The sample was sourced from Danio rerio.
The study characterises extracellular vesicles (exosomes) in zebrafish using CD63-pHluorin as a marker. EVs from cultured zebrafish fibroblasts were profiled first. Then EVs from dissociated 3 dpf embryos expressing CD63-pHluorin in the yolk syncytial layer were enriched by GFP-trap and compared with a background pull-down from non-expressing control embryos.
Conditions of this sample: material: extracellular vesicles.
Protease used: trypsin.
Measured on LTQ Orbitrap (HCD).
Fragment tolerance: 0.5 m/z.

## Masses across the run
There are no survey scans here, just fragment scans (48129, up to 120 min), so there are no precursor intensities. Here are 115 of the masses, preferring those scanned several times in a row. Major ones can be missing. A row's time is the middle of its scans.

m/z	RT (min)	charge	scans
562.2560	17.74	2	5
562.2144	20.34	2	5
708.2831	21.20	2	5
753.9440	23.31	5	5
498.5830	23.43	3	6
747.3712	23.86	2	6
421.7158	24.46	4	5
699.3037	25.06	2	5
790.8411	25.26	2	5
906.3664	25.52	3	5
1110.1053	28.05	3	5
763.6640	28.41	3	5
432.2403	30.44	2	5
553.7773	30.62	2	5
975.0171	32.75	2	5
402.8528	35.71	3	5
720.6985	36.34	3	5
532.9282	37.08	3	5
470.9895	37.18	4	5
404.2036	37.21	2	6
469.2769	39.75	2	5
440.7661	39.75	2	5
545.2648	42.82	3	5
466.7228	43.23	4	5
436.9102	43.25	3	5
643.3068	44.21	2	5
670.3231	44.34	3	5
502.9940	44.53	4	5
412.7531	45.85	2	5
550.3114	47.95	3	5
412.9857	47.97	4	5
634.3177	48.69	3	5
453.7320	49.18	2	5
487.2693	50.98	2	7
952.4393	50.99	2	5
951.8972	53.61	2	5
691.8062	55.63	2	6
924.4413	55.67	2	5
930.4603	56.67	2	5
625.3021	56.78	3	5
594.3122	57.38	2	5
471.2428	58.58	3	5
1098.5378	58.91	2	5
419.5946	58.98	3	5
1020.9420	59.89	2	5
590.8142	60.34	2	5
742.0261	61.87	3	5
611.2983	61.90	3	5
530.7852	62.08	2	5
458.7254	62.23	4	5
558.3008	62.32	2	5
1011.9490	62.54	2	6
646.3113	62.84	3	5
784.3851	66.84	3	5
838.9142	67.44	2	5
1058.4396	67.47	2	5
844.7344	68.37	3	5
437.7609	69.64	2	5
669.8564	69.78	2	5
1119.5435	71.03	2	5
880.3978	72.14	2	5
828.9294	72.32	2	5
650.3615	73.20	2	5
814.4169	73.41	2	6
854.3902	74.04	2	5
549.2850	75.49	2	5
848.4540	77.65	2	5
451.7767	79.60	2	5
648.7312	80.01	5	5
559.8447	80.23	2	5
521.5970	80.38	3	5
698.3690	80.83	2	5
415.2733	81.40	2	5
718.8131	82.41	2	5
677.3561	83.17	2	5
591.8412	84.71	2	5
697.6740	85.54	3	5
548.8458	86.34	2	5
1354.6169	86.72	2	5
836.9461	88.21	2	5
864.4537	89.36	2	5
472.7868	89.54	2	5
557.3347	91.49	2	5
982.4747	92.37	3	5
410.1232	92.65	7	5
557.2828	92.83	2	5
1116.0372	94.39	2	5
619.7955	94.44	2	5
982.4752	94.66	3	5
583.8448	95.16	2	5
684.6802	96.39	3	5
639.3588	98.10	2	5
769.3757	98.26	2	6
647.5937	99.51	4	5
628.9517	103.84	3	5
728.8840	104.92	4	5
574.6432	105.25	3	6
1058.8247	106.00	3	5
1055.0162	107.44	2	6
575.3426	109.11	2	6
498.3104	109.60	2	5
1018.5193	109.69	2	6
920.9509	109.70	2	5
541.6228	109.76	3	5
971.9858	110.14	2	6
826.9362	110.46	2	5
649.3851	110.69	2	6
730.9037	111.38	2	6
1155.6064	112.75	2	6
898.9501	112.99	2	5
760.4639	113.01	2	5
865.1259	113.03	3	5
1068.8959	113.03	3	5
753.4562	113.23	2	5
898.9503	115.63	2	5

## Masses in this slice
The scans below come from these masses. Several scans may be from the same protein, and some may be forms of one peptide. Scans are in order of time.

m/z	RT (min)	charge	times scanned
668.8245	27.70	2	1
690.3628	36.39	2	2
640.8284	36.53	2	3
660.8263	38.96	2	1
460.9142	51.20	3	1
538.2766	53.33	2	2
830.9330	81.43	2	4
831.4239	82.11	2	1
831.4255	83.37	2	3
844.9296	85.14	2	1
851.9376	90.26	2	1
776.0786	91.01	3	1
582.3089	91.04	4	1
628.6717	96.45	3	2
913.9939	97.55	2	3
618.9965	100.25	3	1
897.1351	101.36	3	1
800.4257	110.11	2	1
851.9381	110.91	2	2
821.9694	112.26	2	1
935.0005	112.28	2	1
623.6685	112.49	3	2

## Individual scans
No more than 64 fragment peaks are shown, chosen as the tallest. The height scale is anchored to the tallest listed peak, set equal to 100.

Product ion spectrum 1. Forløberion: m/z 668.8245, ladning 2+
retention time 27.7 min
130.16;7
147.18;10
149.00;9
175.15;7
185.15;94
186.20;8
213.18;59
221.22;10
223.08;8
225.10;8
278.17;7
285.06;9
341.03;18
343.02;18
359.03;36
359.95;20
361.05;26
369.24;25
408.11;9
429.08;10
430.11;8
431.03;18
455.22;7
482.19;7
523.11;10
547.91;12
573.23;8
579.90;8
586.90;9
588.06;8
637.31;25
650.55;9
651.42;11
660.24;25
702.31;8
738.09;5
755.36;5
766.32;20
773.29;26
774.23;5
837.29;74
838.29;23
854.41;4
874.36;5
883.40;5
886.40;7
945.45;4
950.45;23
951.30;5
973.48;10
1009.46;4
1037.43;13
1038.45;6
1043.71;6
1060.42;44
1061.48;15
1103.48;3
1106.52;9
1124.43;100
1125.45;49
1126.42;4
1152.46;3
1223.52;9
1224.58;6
Assigned peaks:
147.18	y1 +K
408.11	y3 +NM(+15.99)
523.11	y4 +D
637.31	y5 +N
766.32	y6 +E
837.29	y7 +A
950.45	y8 +I
1037.43	y9 +S
1124.43	y10 +S
1223.52	y11 +V
213.18	b2 +IV
130.16	y1-NH3
1106.52	y10-H2O
369.24	b4-H2O
482.19	b5-H2O
185.15	a2
838.29	y7 13C
951.30	y8 13C
1038.45	y9 13C
1125.45	y10 13C
1224.58	y11 13C
Sequences that fit:
#1 IVSSIAENDNM(+15.99)K | very high, 99%

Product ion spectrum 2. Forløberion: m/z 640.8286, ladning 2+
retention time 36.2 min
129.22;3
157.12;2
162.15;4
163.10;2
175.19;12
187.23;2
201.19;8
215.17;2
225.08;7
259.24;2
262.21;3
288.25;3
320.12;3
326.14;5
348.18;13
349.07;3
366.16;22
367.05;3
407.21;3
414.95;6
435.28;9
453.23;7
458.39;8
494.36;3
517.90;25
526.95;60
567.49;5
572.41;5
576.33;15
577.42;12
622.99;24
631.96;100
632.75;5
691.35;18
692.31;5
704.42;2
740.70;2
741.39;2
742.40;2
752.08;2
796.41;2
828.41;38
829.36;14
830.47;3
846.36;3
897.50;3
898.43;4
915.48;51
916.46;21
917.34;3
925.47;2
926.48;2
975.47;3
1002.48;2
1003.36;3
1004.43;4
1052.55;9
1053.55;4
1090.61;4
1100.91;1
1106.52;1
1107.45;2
Assigned peaks:
175.19	y1 +R
288.25	y2 +I
435.28	y3 +F
691.35	y6 +NAA
828.41	y7 +H
915.48	y8 +S
458.39	y8^2
1052.55	y9 +H
526.95	y9^2
576.33	y10^2 +V
366.16	b3 +EVH
453.23	b4 +S
846.36	b8
1106.52	b10 +FI
157.12	y1-H2O
897.50	y8-H2O
898.43	y8-NH3
517.90	y9-H2O^2
348.18	b3-H2O
572.41	b5-H2O
975.47	b9-H2O
201.19	a2
631.96	precursor-H2O^2
367.05	b3 13C
692.31	y6 13C
916.46	y8 13C
1053.55	y9 13C
Sequences that fit:
#1 EVHSHNAAFIR | very high, 99%

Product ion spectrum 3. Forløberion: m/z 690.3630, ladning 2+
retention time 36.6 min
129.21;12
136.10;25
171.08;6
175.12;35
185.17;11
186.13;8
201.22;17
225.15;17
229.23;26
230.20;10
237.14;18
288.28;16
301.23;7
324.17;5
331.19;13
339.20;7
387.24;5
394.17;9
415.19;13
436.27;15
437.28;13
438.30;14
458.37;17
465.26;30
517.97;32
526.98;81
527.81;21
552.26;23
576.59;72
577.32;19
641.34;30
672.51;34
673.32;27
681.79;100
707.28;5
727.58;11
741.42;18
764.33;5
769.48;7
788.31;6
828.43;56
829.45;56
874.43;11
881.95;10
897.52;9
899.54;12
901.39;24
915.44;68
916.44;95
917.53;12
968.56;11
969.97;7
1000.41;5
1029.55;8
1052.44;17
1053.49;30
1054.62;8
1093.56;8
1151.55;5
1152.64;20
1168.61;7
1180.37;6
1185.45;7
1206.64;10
Compared with scan 2, the neutral mass is about 99.07 Da heavier. Recurring here: that scan's y1, y2, y7, y8, y8^2, y9, y9^2 and y10^2. Shifted by that mass: scan 2's b3 to 465.26 (b4 here), b4 to 552.26 (b5 here).
Assigned peaks:
175.12	y1 +R
288.28	y2 +I
577.32	y5 +AAF
828.43	y7 +HN
415.19	y7^2
915.44	y8 +S
458.37	y8^2
1052.44	y9 +H
526.98	y9^2
1151.55	y10 +V
576.59	y10^2
229.23	b2 +VE
465.26	b4 +VH
552.26	b5 +S
874.43	b8 +HNA
897.52	y8-H2O
517.97	y9-H2O^2
201.22	a2
681.79	precursor-H2O^2
Sequences that fit:
#1 VEVHSHNAAFIR | very high, 99%

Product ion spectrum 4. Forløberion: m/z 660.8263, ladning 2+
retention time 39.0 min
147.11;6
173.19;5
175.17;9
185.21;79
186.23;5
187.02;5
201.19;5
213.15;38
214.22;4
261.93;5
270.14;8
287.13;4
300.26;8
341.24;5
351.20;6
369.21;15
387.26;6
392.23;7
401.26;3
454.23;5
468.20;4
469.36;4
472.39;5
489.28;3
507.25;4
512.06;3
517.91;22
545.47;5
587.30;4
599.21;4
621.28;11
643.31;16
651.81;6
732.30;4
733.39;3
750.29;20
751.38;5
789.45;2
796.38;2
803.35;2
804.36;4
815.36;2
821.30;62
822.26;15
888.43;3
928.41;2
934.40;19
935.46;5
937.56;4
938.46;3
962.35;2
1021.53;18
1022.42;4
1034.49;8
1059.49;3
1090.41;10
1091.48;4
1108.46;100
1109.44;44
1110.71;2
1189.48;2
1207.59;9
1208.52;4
Relative to scan 1, this peptide measures about 16.00 Da lighter. Recurring here: scan 1's b2 and y1. Moved by the same mass: scan 1's y3 to 392.23, y4 to 507.25, y5 to 621.28, y6 to 750.29, y7 to 821.30.
Assigned peaks:
147.11	y1 +K
392.23	y3 +NM
507.25	y4 +D
621.28	y5 +N
750.29	y6 +E
821.30	y7 +A
934.40	y8 +I
1021.53	y9 +S
1108.46	y10 +S
1207.59	y11 +V
213.15	b2 +IV
300.26	b3 +S
387.26	b4 +S
489.28	y4-H2O
732.30	y6-H2O
803.35	y7-H2O
804.36	y7-NH3
1090.41	y10-H2O
1189.48	y11-H2O
369.21	b4-H2O
796.38	b8-H2O
185.21	a2
472.39	a5
651.81	precursor-H2O^2
751.38	y6 13C
822.26	y7 13C
935.46	y8 13C
1022.42	y9 13C
1109.44	y10 13C
1208.52	y11 13C
Sequences that fit:
#1 IVSSIAENDNMK | very high, 99%

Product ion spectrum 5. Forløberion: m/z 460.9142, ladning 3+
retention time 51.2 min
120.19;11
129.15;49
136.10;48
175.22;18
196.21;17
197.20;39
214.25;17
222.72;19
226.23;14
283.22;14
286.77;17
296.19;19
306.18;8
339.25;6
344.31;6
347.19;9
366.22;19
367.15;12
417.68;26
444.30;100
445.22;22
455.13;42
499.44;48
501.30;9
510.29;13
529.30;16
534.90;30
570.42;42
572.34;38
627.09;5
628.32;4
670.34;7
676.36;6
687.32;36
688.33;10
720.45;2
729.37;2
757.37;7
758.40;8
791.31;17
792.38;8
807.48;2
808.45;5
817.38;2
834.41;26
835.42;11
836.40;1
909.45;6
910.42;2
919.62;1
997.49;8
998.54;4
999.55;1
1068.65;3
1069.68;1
Assigned peaks:
175.22	y1 +R
347.19	y3 +TA
444.30	y4 +P
222.72	y4^2
572.34	y5 +K
286.77	y5^2
687.32	y6 +D
344.31	y6^2
834.41	y7 +F
417.68	y7^2
997.49	y8 +Y
499.44	y8^2
1068.65	y9 +A
534.90	y9^2
570.42	y10^2 +A
627.09	y11^2 +L
670.34	y6-NH3
817.38	y7-NH3
296.19	b3-NH3
366.22	b4-H2O
529.30	b5-H2O
676.36	b6-H2O
791.31	b7-H2O
455.13	precursor-H2O^3
120.19	imm. F
136.10	imm. Y
445.22	y4 13C
688.33	y6 13C
835.42	y7 13C
998.54	y8 13C
1069.68	y9 13C
Sequences that fit:
#1 QLAAYFDKPTAR | very high, 99%

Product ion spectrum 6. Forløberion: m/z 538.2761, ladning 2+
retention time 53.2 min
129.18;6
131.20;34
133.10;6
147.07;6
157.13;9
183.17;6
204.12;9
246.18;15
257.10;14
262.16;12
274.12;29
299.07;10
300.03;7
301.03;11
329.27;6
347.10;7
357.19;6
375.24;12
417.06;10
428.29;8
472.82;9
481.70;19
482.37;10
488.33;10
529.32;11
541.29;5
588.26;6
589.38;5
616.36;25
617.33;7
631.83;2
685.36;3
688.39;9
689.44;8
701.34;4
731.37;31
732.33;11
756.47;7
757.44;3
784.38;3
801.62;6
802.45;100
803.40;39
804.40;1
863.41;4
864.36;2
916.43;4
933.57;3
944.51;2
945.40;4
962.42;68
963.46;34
Assigned peaks:
147.07	y1 +K
262.16	y2 +S(+27.99)
375.24	y3 +L
488.33	y4 +L
616.36	y6 +GA
731.37	y7 +D
802.45	y8 +A
962.42	y9 +C(+57.02)
481.70	y9^2
274.12	b2 +IC(+57.02)
588.26	b6
701.34	b7 +L
129.18	y1-H2O
541.29	y5-H2O
784.38	y8-H2O
944.51	y9-H2O
945.40	y9-NH3
472.82	y9-H2O^2
257.10	b2-NH3
246.18	a2
529.32	precursor-H2O^2
617.33	y6 13C
732.33	y7 13C
803.40	y8 13C
963.46	y9 13C
Sequences that fit:
#1 IC(+57.02)ADGALLS(+27.99)K | high, 90%

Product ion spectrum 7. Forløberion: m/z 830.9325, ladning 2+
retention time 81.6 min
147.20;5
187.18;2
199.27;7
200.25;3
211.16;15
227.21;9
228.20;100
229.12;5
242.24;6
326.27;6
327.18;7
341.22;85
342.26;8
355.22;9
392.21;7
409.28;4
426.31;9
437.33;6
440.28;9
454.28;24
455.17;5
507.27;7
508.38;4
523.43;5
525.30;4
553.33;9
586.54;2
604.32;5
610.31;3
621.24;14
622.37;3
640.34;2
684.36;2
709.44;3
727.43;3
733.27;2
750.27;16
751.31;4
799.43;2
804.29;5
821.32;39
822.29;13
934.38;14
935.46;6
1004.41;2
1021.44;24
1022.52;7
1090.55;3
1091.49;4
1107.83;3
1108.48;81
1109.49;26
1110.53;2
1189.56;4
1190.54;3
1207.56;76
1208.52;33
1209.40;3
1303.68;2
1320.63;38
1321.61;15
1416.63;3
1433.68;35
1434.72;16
Compared with scan 4, this peptide measures about 340.21 Da heavier. Recurring here: scan 4's y4, y5, y6, y7, y8, y9, y10 and y11. Shifted by that mass: that scan's b2 to 553.33 (b5 here), b3 to 640.34 (b6 here), b4 to 727.43 (b7 here).
Assigned peaks:
147.20	y1 +K
392.21	y3 +NM
507.27	y4 +D
621.24	y5 +N
750.27	y6 +E
821.32	y7 +A
934.38	y8 +I
1021.44	y9 +S
1108.48	y10 +S
1207.56	y11 +V
1320.63	y12 +I
1433.68	y13 +L
228.20	b2 +VQ
341.22	b3 +L
454.28	b4 +I
553.33	b5 +V
640.34	b6 +S
727.43	b7 +S
733.27	y6-NH3
804.29	y7-NH3
1004.41	y9-NH3
1090.55	y10-H2O
1091.49	y10-NH3
1189.56	y11-H2O
1303.68	y12-NH3
1416.63	y13-NH3
211.16	b2-NH3
437.33	b4-NH3
709.44	b7-H2O
426.31	a4
525.30	a5
455.17	b4 13C
751.31	y6 13C
822.29	y7 13C
935.46	y8 13C
1109.49	y10 13C
1208.52	y11 13C
1321.61	y12 13C
1434.72	y13 13C
Sequences that fit:
#1 VQLIVSSIAENDNMK | very high, 99%

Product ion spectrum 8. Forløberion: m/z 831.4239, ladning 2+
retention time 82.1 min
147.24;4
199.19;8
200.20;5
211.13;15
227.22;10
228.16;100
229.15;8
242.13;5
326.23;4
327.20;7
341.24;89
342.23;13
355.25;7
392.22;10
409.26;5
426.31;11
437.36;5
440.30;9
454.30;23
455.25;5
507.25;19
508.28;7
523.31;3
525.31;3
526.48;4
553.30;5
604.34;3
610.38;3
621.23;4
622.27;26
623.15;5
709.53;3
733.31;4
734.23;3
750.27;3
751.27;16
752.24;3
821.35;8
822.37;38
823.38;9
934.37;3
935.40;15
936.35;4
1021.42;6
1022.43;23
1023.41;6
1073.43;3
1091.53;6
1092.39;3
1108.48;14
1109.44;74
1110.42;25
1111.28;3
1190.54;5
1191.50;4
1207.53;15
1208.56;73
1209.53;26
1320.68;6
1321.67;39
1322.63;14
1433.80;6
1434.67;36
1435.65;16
Against scan 7, the neutral mass is about 0.98 Da heavier. Recurring here: that scan's b2, b3, b4, b5, y1, y3 and y4.
Assigned peaks:
147.24	y1 +K
392.22	y3 +NM
507.25	y4 +D
622.27	y5 +N(+0.98)
751.27	y6 +E
822.37	y7 +A
935.40	y8 +I
1022.43	y9 +S
1109.44	y10 +S
1208.56	y11 +V
1321.67	y12 +I
1434.67	y13 +L
228.16	b2 +VQ
341.24	b3 +L
454.30	b4 +I
553.30	b5 +V
604.34	y5-H2O
733.31	y6-H2O
1091.53	y10-H2O
1190.54	y11-H2O
211.13	b2-NH3
437.36	b4-NH3
709.53	b7-H2O
426.31	a4
525.31	a5
455.25	b4 13C
508.28	y4 13C
623.15	y5 13C
752.24	y6 13C
823.38	y7 13C
936.35	y8 13C
1023.41	y9 13C
1110.42	y10 13C
1209.53	y11 13C
1322.63	y12 13C
1435.65	y13 13C
Sequences that fit:
#1 VQLIVSSIAEN(+0.98)DNMK | high, 95%

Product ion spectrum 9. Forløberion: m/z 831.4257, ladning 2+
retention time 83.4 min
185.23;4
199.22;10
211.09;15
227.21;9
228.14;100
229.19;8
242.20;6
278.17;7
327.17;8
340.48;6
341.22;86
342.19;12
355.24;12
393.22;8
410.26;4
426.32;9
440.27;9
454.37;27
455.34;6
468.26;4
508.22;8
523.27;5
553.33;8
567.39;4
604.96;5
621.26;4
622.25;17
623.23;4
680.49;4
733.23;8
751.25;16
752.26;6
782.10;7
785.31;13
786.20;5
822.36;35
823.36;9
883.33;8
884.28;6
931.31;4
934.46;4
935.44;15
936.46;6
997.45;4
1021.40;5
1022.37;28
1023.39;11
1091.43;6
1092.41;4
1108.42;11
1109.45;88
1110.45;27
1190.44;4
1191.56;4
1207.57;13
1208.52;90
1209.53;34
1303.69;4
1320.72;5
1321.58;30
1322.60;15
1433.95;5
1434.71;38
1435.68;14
The same precursor as scan 8. A modification may sit on another residue here, which would move the fragments between the two sites. Recurring here: scan 8's y6, y7, y8, y9, y10, y11, y12 and y13.
Assigned peaks:
278.17	y2 +MK
393.22	y3 +N(+0.98)
508.22	y4 +D
622.25	y5 +N
751.25	y6 +E
822.36	y7 +A
935.44	y8 +I
468.26	y8^2
1022.37	y9 +S
1109.45	y10 +S
1208.52	y11 +V
604.96	y11^2
1321.58	y12 +I
1434.71	y13 +L
782.10	y14^2 +Q
228.14	b2 +VQ
341.22	b3 +L
454.37	b4 +I
553.33	b5 +V
733.23	y6-H2O
1091.43	y10-H2O
1190.44	y11-H2O
1191.56	y11-NH3
1303.69	y12-H2O
211.09	b2-NH3
426.32	a4
455.34	b4 13C
752.26	y6 13C
823.36	y7 13C
936.46	y8 13C
1023.39	y9 13C
1110.45	y10 13C
1209.53	y11 13C
1322.60	y12 13C
1435.68	y13 13C
Sequences that fit:
#1 VQLIVSSIAENDN(+0.98)MK | very high, 98%

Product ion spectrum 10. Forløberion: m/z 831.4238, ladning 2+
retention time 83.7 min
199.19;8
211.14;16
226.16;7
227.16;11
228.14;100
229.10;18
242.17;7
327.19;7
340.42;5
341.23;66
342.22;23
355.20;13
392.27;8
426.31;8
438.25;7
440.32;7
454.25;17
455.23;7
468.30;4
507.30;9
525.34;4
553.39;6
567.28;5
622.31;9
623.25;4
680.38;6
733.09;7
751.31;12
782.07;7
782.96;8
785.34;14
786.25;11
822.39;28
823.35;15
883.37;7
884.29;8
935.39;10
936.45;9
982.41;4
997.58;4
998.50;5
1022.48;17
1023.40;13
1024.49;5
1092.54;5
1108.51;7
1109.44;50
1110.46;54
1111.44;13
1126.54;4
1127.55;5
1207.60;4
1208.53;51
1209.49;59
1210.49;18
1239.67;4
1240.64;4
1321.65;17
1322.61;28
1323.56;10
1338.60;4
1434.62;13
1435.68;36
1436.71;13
Same precursor as scan 8, but 2 min later. Shared peaks include scan 8's y4, y6, y8, y9, y10, y11, y12 and y13.
Assigned peaks:
392.27	y3 +NMK
507.30	y4 +D
751.31	y6 +EN(+0.98)
935.39	y8 +IA
468.30	y8^2
1022.48	y9 +S
1109.44	y10 +S
1208.53	y11 +V
1321.65	y12 +I
1434.62	y13 +L
782.07	y14^2 +Q
228.14	b2 +VQ
341.23	b3 +L
454.25	b4 +I
553.39	b5 +V
1092.54	y10-NH3
211.14	b2-NH3
426.31	a4
525.34	a5
1127.55	a11
622.31	y5 or b6-H2O
455.23	b4 13C
1023.40	y9 13C
Sequences that fit:
#1 VQLIVSSIAEN(+0.98)DNMK | very high, 98%

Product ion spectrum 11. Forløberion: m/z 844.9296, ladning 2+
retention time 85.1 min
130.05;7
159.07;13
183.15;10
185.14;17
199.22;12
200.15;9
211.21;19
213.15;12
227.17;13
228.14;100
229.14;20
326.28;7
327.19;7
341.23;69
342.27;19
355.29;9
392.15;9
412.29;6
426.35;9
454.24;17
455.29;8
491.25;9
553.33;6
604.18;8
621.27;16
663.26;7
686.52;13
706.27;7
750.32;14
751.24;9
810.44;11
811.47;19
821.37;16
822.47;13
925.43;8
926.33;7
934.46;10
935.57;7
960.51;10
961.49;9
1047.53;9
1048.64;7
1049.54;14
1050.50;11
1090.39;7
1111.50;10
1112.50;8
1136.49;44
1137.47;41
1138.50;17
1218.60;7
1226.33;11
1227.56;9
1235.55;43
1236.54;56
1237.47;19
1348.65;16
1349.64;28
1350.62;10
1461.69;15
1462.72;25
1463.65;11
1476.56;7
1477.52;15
Relative to scan 7, the neutral mass is about 27.99 Da heavier. The peaks in common include that scan's b3, b4, b5, y3, y5, y6, y7 and y8. Moved by the same mass: scan 7's y9 to 1049.54, y10 to 1136.49, y11 to 1235.55, y12 to 1348.65, y13 to 1461.69.
Assigned peaks:
392.15	y3 +NMK
621.27	y5 +ND
750.32	y6 +E
821.37	y7 +A
934.46	y8 +I
1049.54	y9 +S(+27.99)
1136.49	y10 +S
1235.55	y11 +V
1348.65	y12 +I
1461.69	y13 +L
228.14	b2 +VQ
341.23	b3 +L
454.24	b4 +I
553.33	b5 +V
130.05	y1-NH3
604.18	y5-NH3
1218.60	y11-NH3
211.21	b2-NH3
426.35	a4
751.24	y6 13C
935.57	y8 13C
1050.50	y9 13C
Sequences that fit:
#1 VQLIVSS(+27.99)IAENDNMK | high, 85%

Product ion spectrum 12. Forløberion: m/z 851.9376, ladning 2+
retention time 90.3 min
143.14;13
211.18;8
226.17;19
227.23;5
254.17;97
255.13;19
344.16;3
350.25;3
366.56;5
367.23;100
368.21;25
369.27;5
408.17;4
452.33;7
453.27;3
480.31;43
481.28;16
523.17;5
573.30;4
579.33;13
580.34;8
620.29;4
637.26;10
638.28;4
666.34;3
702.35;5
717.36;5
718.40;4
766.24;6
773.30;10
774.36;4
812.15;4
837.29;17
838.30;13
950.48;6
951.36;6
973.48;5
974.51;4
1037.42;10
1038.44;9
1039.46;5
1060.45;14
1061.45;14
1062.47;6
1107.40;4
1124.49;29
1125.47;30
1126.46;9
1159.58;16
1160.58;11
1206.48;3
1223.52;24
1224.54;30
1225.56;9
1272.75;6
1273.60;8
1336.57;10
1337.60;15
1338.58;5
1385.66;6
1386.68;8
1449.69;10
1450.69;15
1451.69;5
Compared with scan 1, this peptide measures about 366.23 Da heavier. Shared peaks include that scan's y4, y5, y6, y7, y8, y9, y10 and y11. Moved by the same mass: scan 1's b2 to 579.33 (b5 here).
Assigned peaks:
408.17	y3 +NM(+15.99)K
523.17	y4 +D
637.26	y5 +N
766.24	y6 +E
837.29	y7 +A
950.48	y8 +I
1037.42	y9 +S
1124.49	y10 +S
1223.52	y11 +V
1336.57	y12 +I
1449.69	y13 +L
254.17	b2 +(+26.02)-VQ
367.23	b3 +L
480.31	b4 +I
579.33	b5 +V
666.34	b6 +S
620.29	y5-NH3
1107.40	y10-NH3
1206.48	y11-NH3
350.25	b3-NH3
226.17	a2
452.33	a4
368.21	b3 13C
481.28	b4 13C
638.28	y5 13C
Sequences that fit:
#1 (+26.02)-VQLIVSSIAENDNM(+15.99)K | high, 90%

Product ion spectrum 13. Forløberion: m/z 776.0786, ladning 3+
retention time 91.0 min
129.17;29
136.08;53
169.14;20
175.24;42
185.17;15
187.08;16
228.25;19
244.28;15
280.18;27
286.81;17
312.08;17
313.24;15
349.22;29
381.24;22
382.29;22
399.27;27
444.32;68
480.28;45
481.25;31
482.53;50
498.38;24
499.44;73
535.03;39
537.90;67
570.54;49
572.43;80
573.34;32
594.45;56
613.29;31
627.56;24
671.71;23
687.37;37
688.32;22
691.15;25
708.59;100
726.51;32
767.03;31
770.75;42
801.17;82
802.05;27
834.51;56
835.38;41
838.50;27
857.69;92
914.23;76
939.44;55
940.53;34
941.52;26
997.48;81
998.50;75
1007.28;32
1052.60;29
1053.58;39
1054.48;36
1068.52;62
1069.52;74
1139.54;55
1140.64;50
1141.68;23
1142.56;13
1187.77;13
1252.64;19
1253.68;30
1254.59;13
Relative to scan 5, this peptide measures about 945.49 Da heavier. Shared peaks include that scan's y5, y5^2, y6, y7, y8, y8^2, y9 and y10^2.
Assigned peaks:
175.24	y1 +R
444.32	y4 +PTA
572.43	y5 +K
286.81	y5^2
687.37	y6 +D
834.51	y7 +F
997.48	y8 +Y
499.44	y8^2
1068.52	y9 +A
1139.54	y10 +A
570.54	y10^2
1252.64	y11 +L
691.15	y12^2 +Q
801.17	y14^2 +GY
857.69	y15^2 +L
914.23	y16^2 +L
671.71	y17^3 +K(+57.02)
187.08	b2 +AD
613.29	b5 +QK(+57.02)L
726.51	b6 +L
537.90	b9^2 +GYQ
1187.77	b10 +L
594.45	b10^2
228.25	y2-H2O
169.14	b2-H2O
136.08	imm. Y
573.34	y5 13C
688.32	y6 13C
1140.64	y10 13C
Sequences that fit:
#1 ADQK(+57.02)LLGYQLAAYFDKPTAR | moderate, 65%
#2 AD(+57.02)QKLLGYQLAAYFDKPTAR | very low, 10%
#3 (+57.02)-ADQKLLGYQLAAYFDKPTAR | very low, 5%
Positional isomers that this scan does not fully resolve.

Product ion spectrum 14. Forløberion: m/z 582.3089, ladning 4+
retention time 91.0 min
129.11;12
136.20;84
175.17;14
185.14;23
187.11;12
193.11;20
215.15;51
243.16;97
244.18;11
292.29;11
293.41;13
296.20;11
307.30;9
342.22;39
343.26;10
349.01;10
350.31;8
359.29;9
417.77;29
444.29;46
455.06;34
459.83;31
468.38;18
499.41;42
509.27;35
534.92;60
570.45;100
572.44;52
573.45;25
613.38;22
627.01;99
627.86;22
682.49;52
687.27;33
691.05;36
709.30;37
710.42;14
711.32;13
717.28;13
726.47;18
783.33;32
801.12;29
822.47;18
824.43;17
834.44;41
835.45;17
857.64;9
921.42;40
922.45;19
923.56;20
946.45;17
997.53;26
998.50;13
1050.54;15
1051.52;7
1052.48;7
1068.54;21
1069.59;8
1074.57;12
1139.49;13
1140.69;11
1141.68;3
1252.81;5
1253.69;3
Against scan 5, the neutral mass is about 945.49 Da heavier. Shared peaks include scan 5's y6, y7, y7^2, y8, y8^2, y9, y10^2 and y11^2.
Assigned peaks:
175.17	y1 +R
444.29	y4 +PTA
572.44	y5 +K
687.27	y6 +D
834.44	y7 +F
417.77	y7^2
997.53	y8 +Y
499.41	y8^2
1068.54	y9 +A
1139.49	y10 +A
570.45	y10^2
1252.81	y11 +L
627.01	y11^2
691.05	y12^2 +Q
801.12	y14^2 +GY
857.64	y15^2 +L
187.11	b2 +AD
613.38	b5 +QK(+57.02)L
307.30	b5^2
726.47	b6 +L
783.33	b7 +G
946.45	b8 +Y
1074.57	b9 +Q
1050.54	y9-H2O
136.20	imm. Y
573.45	y5 13C
835.45	y7 13C
998.50	y8 13C
1069.59	y9 13C
1140.69	y10 13C
1253.69	y11 13C
Sequences that fit:
#1 ADQK(+57.02)LLGYQLAAYFDKPTAR | moderate, 65%
#2 AD(+57.02)QKLLGYQLAAYFDKPTAR | very low, 10%
Positional isomers that this scan does not fully resolve.

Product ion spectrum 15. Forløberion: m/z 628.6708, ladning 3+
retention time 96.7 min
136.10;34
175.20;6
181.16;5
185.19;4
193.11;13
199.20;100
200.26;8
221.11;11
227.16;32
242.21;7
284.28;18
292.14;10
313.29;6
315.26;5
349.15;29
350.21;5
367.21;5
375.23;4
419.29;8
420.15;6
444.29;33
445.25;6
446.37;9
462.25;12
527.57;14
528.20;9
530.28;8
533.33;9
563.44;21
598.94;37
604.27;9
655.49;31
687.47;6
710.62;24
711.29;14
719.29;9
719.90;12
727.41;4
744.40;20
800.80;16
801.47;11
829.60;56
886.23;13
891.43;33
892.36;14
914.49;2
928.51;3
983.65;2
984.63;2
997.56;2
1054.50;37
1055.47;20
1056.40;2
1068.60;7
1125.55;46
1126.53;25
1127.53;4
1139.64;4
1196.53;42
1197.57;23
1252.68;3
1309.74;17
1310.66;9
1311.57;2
Assigned peaks:
175.20	y1 +R
444.29	y4 +PTA
315.26	y5^2 +K(+57.02)
744.40	y6 +D
891.43	y7 +F
446.37	y7^2
1054.50	y8 +Y
527.57	y8^2
1125.55	y9 +A
563.44	y9^2
1196.53	y10 +A
598.94	y10^2
1309.74	y11 +L
655.49	y11^2
719.29	y12^2 +Q
800.80	y13^2 +Y
829.60	y14^2 +G
886.23	y15^2 +L
227.16	b2 +LL
284.28	b3 +G
727.41	y6-NH3
199.20	a2
419.29	a4
136.10	imm. Y
445.25	y4 13C
892.36	y7 13C
1055.47	y8 13C
1126.53	y9 13C
1197.57	y10 13C
1310.66	y11 13C
Sequences that fit:
#1 LLGYQLAAYFDK(+57.02)PTAR | moderate, 70%
#2 LLGYQLAAYFD(+57.02)KPTAR | very low, 5%
Positional isomers that this scan does not fully resolve.

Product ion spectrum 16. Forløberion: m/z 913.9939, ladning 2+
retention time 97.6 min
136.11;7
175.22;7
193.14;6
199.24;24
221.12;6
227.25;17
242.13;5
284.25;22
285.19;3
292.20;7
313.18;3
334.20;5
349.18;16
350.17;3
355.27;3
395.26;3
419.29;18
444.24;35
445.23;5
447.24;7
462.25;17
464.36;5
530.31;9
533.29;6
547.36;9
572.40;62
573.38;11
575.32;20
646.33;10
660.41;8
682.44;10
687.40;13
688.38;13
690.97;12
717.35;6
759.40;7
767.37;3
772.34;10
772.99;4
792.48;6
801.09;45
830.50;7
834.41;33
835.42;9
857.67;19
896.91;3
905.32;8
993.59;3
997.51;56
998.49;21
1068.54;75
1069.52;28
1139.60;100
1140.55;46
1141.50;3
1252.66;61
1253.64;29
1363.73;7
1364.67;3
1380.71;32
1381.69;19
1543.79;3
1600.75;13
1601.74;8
Relative to scan 5, this peptide measures about 446.25 Da heavier. Shared peaks include that scan's y1, y4, y5, y6, y7, y8 and y9.
Assigned peaks:
175.22	y1 +R
444.24	y4 +PTA
572.40	y5 +K
687.40	y6 +D
834.41	y7 +F
997.51	y8 +Y
1068.54	y9 +A
1139.60	y10 +A
1252.66	y11 +L
1380.71	y12 +Q
690.97	y12^2
1543.79	y13 +Y
772.34	y13^2
1600.75	y14 +G
801.09	y14^2
857.67	y15^2 +L
227.25	b2 +LL
284.25	b3 +G
447.24	b4 +Y
575.32	b5 +Q
688.38	b6 +L
759.40	b7 +A
830.50	b8 +A
993.59	b9 +Y
1363.73	y12-NH3
199.24	a2
419.29	a4
547.36	a5
660.41	a6
905.32	precursor-H2O^2
136.11	imm. Y
445.23	y4 13C
573.38	y5 13C
835.42	y7 13C
998.49	y8 13C
1069.52	y9 13C
1253.64	y11 13C
1364.67	y12-NH3 13C
1381.69	y12 13C
1601.74	y14 13C
Sequences that fit:
#1 LLGYQLAAYFDKPTAR | very high, 99%

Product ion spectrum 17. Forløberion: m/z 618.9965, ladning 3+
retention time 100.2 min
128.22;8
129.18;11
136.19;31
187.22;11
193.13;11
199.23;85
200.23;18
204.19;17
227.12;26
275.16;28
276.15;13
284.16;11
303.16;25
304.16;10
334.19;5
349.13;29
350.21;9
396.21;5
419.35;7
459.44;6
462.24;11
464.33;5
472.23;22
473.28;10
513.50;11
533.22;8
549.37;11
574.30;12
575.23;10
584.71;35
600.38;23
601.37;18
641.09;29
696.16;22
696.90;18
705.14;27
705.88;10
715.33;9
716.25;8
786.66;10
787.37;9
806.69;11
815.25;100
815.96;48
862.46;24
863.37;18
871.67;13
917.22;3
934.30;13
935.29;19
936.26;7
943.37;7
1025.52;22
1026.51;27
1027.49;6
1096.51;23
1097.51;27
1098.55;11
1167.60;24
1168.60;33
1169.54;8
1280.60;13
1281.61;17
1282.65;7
Against scan 16, the neutral mass is about 27.99 Da heavier. Recurring here: scan 16's b2 and b3. Moved by the same mass: that scan's y4 to 472.23, y5 to 600.38, y6 to 715.33, y7 to 862.46, y8 to 1025.52.
Assigned peaks:
472.23	y4
600.38	y5 +K
715.33	y6 +D
862.46	y7 +F
1025.52	y8 +Y
513.50	y8^2
1096.51	y9 +A
1167.60	y10 +A
584.71	y10^2
1280.60	y11 +L
641.09	y11^2
705.14	y12^2 +Q
786.66	y13^2 +Y
815.25	y14^2 +G
871.67	y15^2 +L
227.12	b2 +LL
284.16	b3 +G
199.23	a2
419.35	a4
136.19	imm. Y
Sequences that fit:
#1 LLGYQLAAYFDKPT(+27.99)AR | high, 85%

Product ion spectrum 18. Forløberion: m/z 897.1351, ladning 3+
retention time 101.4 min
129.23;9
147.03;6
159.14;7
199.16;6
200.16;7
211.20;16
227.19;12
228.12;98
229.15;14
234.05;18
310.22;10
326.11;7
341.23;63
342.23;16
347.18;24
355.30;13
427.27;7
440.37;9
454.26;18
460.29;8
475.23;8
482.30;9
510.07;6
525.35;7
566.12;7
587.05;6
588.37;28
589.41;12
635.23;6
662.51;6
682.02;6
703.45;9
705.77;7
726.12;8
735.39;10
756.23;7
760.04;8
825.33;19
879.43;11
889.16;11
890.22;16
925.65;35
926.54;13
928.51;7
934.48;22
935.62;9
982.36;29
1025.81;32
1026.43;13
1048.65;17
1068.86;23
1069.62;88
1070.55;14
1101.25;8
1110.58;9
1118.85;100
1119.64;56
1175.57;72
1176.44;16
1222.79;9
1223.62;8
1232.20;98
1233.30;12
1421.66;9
Relative to scan 7, the neutral mass is about 1028.53 Da heavier. The peaks in common include scan 7's b2, b3, b4 and y1.
Assigned peaks:
147.03	y1 +K
234.05	y2 +S
347.18	y3 +L
460.29	y4 +L
588.37	y6 +GA
703.45	y7 +D
934.48	y9 +C(+57.02)A
1175.57	y11 +KI
825.33	y15^2
890.22	y16^2 +E
925.65	y17^2 +A
982.36	y18^2 +I
1025.81	y19^2 +S
1068.86	y20^2 +S
1118.85	y21^2 +V
228.12	b2 +VQ
341.23	b3 +L
454.26	b4 +I
635.23	b12^2
1222.79	y23-H2O^2
200.16	a2
525.35	a5
589.41	y6 13C
935.62	y9 13C
1176.44	y11 13C
Sequences that fit:
#1 VQLIVSSIAENDNMKIC(+57.02)ADGALLSK | very high, 99%

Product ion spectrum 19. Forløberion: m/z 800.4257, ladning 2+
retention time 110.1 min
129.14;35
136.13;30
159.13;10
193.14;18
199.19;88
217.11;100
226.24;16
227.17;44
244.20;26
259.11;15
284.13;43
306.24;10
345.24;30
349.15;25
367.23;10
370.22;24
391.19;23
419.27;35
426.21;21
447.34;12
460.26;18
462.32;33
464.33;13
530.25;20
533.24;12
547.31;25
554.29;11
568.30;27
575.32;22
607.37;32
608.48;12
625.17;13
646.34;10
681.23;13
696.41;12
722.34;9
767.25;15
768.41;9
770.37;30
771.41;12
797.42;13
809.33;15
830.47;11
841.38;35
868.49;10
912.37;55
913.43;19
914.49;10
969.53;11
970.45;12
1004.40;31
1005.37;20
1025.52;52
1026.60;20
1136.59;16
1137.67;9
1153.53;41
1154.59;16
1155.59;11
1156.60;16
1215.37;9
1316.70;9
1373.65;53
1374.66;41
Against scan 16, this peptide measures about 227.14 Da lighter. Shared peaks include scan 16's b2, b3, b4, b5 and b8. Shifted by that mass: scan 16's y4 to 217.11 (y2 here), y5 to 345.24 (y3 here), y6 to 460.26 (y4 here), y7 to 607.37 (y5 here), y8 to 770.37 (y6 here).
Assigned peaks:
217.11	y2 +PT
345.24	y3 +K
460.26	y4 +D
607.37	y5 +F
770.37	y6 +Y
841.38	y7 +A
912.37	y8 +A
1025.52	y9 +L
1153.53	y10 +Q
1316.70	y11 +Y
1373.65	y12 +G
227.17	b2 +LL
284.13	b3 +G
447.34	b4 +Y
575.32	b5 +Q
830.47	b8 +LAA
1136.59	y10-NH3
199.19	a2
419.27	a4
547.31	a5
136.13	imm. Y
608.48	y5 13C
771.41	y6 13C
913.43	y8 13C
1026.60	y9 13C
1137.67	y10-NH3 13C
1154.59	y10 13C
1374.66	y12 13C
Sequences that fit:
#1 LLGYQLAAYFDKPT | very high, 99%

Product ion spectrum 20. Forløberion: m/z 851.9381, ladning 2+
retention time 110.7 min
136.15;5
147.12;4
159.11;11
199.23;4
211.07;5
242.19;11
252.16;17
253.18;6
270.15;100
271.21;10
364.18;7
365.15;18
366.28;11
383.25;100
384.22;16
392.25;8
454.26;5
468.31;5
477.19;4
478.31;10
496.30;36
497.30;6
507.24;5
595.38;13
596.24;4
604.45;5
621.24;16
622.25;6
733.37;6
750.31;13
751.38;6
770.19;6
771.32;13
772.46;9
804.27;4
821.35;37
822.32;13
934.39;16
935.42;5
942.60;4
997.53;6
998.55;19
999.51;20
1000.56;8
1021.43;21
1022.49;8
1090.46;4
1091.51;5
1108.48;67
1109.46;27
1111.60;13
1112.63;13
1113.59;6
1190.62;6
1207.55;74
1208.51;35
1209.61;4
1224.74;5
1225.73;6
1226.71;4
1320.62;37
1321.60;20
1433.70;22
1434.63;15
Relative to scan 7, this peptide measures about 42.01 Da heavier. Recurring here: scan 7's y6, y7, y8, y9, y10, y11, y12 and y13. Shifted by that mass: scan 7's b2 to 270.15, b3 to 383.25, b4 to 496.30, b5 to 595.38.
Assigned peaks:
147.12	y1 +K
392.25	y3 +NM
507.24	y4 +D
621.24	y5 +N
750.31	y6 +E
821.35	y7 +A
934.39	y8 +I
1021.43	y9 +S
1108.48	y10 +S
1207.55	y11 +V
604.45	y11^2
1320.62	y12 +I
1433.70	y13 +L
270.15	b2 +(+42.01)-VQ
383.25	b3 +L
496.30	b4 +I
595.38	b5 +V
733.37	y6-NH3
804.27	y7-NH3
1090.46	y10-H2O
1091.51	y10-NH3
1190.62	y11-NH3
252.16	b2-H2O
365.15	b3-H2O
478.31	b4-H2O
242.19	a2
468.31	a4
384.22	b3 13C
497.30	b4 13C
596.24	b5 13C
622.25	y5 13C
822.32	y7 13C
935.42	y8 13C
1022.49	y9 13C
1109.46	y10 13C
1208.51	y11 13C
1321.60	y12 13C
1434.63	y13 13C
Sequences that fit:
#1 (+42.01)-VQLIVSSIAENDNMK | moderate, 65%

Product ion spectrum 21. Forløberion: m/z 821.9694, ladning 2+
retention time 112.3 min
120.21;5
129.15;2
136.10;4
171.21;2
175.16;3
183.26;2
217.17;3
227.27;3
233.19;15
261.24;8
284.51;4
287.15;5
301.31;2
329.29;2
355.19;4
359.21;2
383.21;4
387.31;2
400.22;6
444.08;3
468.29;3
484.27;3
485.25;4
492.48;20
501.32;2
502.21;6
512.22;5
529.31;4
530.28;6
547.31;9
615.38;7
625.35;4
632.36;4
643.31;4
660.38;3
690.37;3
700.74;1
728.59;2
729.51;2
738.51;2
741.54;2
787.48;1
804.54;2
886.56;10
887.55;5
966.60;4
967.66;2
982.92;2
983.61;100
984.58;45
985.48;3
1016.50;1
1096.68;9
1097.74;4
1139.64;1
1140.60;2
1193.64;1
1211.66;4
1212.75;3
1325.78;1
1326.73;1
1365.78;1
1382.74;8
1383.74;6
Assigned peaks:
175.16	y1 +R
359.21	y3 +IA
690.37	y6 +FAI
886.56	y8 +PV
983.61	y9 +P
492.48	y9^2
1096.68	y10 +I
1211.66	y11 +D
1382.74	y13 +GN
261.24	b2 +FL
547.31	b5 +GND
660.38	b6 +I
966.60	y9-NH3
1365.78	y13-NH3
529.31	b5-H2O
530.28	b5-NH3
643.31	b6-NH3
233.19	a2
632.36	a6
887.55	y8 13C
967.66	y9-NH3 13C
984.58	y9 13C
1097.74	y10 13C
1212.75	y11 13C
1383.74	y13 13C
Sequences that fit:
#1 FLGNDIPPVFAIIAR | low, 50%
#2 FLGNDLPPVFAIIAR | low, 50%
Mass alone cannot separate the I and L versions.

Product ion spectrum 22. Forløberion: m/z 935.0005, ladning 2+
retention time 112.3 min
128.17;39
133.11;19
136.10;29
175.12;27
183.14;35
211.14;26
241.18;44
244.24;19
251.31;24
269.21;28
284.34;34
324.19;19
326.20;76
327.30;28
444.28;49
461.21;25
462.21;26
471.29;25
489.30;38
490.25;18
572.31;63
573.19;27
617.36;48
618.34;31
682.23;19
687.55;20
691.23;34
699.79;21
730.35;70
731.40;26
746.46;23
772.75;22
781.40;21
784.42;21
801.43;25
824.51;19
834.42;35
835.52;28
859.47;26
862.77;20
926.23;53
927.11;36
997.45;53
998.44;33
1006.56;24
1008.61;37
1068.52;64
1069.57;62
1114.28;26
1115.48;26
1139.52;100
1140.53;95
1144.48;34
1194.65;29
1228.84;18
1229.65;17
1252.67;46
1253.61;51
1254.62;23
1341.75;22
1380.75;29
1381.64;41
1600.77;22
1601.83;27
Relative to scan 16, this peptide measures about 42.01 Da heavier. Recurring here: that scan's y7, y8, y9, y10, y11, y12, y12^2 and y14. Moved by the same mass: scan 16's b2 to 269.21, b3 to 326.20, b4 to 489.30, b5 to 617.36, b6 to 730.35.
Assigned peaks:
175.12	y1 +R
444.28	y4 +PTA
572.31	y5 +K
687.55	y6 +D
834.42	y7 +F
997.45	y8 +Y
1068.52	y9 +A
1139.52	y10 +A
1252.67	y11 +L
1380.75	y12 +Q
691.23	y12^2
1600.77	y14 +GY
269.21	b2 +(+42.01)-LL
326.20	b3 +G
489.30	b4 +Y
617.36	b5 +Q
730.35	b6 +L
801.43	b7 +A
471.29	b4-H2O
784.42	b7-NH3
128.17	a1
241.18	a2
461.21	a4
926.23	precursor-H2O^2
136.10	imm. Y
573.19	y5 13C
731.40	b6 13C
998.44	y8 13C
Sequences that fit:
#1 (+42.01)-LLGYQLAAYFDKPTAR | high, 85%

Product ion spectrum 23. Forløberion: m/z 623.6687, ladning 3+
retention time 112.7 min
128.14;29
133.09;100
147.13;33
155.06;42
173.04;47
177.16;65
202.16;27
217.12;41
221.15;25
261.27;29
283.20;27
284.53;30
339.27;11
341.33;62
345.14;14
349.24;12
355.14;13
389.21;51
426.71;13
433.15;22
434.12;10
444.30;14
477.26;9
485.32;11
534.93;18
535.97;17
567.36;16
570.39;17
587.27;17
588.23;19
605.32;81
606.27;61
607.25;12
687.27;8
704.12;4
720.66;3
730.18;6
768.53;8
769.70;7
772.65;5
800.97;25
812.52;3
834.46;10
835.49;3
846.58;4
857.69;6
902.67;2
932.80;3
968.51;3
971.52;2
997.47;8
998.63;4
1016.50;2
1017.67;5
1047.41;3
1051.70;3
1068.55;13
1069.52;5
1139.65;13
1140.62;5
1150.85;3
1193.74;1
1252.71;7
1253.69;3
Assigned peaks:
444.30	y4
687.27	y6 +DK
834.46	y7 +F
997.47	y8 +Y
1068.55	y9 +A
534.93	y9^2
1139.65	y10 +A
570.39	y10^2
1252.71	y11 +L
772.65	y13^2 +YQ
800.97	y14^2 +G
857.69	y15^2 +L
812.52	b14^2
1017.67	b9-H2O
128.14	a1
835.49	y7 13C
998.63	y8 13C
1069.52	y9 13C
1140.62	y10 13C
1253.69	y11 13C
Sequences that fit:
#1 (+42.01)-LLGYQLAAYFDKPTAR | very low, 35%

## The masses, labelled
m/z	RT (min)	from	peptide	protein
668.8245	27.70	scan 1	IVSSIAENDNM(+15.99)K	vtg1
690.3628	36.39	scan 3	VEVHSHNAAFIR	vtg1
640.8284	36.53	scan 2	EVHSHNAAFIR	vtg1
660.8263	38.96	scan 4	IVSSIAENDNMK	vtg1
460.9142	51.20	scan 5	QLAAYFDKPTAR	vtg1
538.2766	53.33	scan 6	IC(+57.02)ADGALLS(+27.99)K	vtg1
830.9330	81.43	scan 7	VQLIVSSIAENDNMK	vtg1
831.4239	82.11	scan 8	VQLIVSSIAEN(+0.98)DNMK	vtg1
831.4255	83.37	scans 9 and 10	VQLIVSSIAEN(+0.98)DNMK	vtg1
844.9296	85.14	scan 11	VQLIVSS(+27.99)IAENDNMK	vtg1
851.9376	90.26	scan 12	(+26.02)-VQLIVSSIAENDNM(+15.99)K	vtg1
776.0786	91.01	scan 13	ADQK(+57.02)LLGYQLAAYFDKPTAR (site uncertain)	vtg1
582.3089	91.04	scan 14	ADQK(+57.02)LLGYQLAAYFDKPTAR (uncertain)	vtg1, if the peptide is right
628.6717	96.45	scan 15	LLGYQLAAYFDK(+57.02)PTAR (uncertain)	vtg1, if the peptide is right
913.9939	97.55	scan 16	LLGYQLAAYFDKPTAR	vtg1
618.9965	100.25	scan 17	LLGYQLAAYFDKPT(+27.99)AR	vtg1
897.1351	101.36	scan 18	VQLIVSSIAENDNMKIC(+57.02)ADGALLSK	vtg1
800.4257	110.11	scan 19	LLGYQLAAYFDKPT	vtg1
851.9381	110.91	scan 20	(+42.01)-VQLIVSSIAENDNMK (uncertain)	vtg1, if the peptide is right
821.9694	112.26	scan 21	FLGNDIPPVFAIIAR (I or L uncertain)	vtg1
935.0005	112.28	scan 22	(+42.01)-LLGYQLAAYFDKPTAR	vtg1
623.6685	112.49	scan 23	(+42.01)-LLGYQLAAYFDKPTAR (only a guess)	vtg1, if the peptide is right

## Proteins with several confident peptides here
- Scans 1, 2, 3, 4, 5, 6, 7, 8, 9, 10, 11, 12, 13, 16, 17, 18, 19, 21 and 22: 11 peptides of Vitellogenin 1 (vtg1, Q1LWN2). These scans cover residues 983-994, 1161-1175 and 1179-1223 of its 1362 residues. Scans 14, 15, 20 and 23 may belong here too.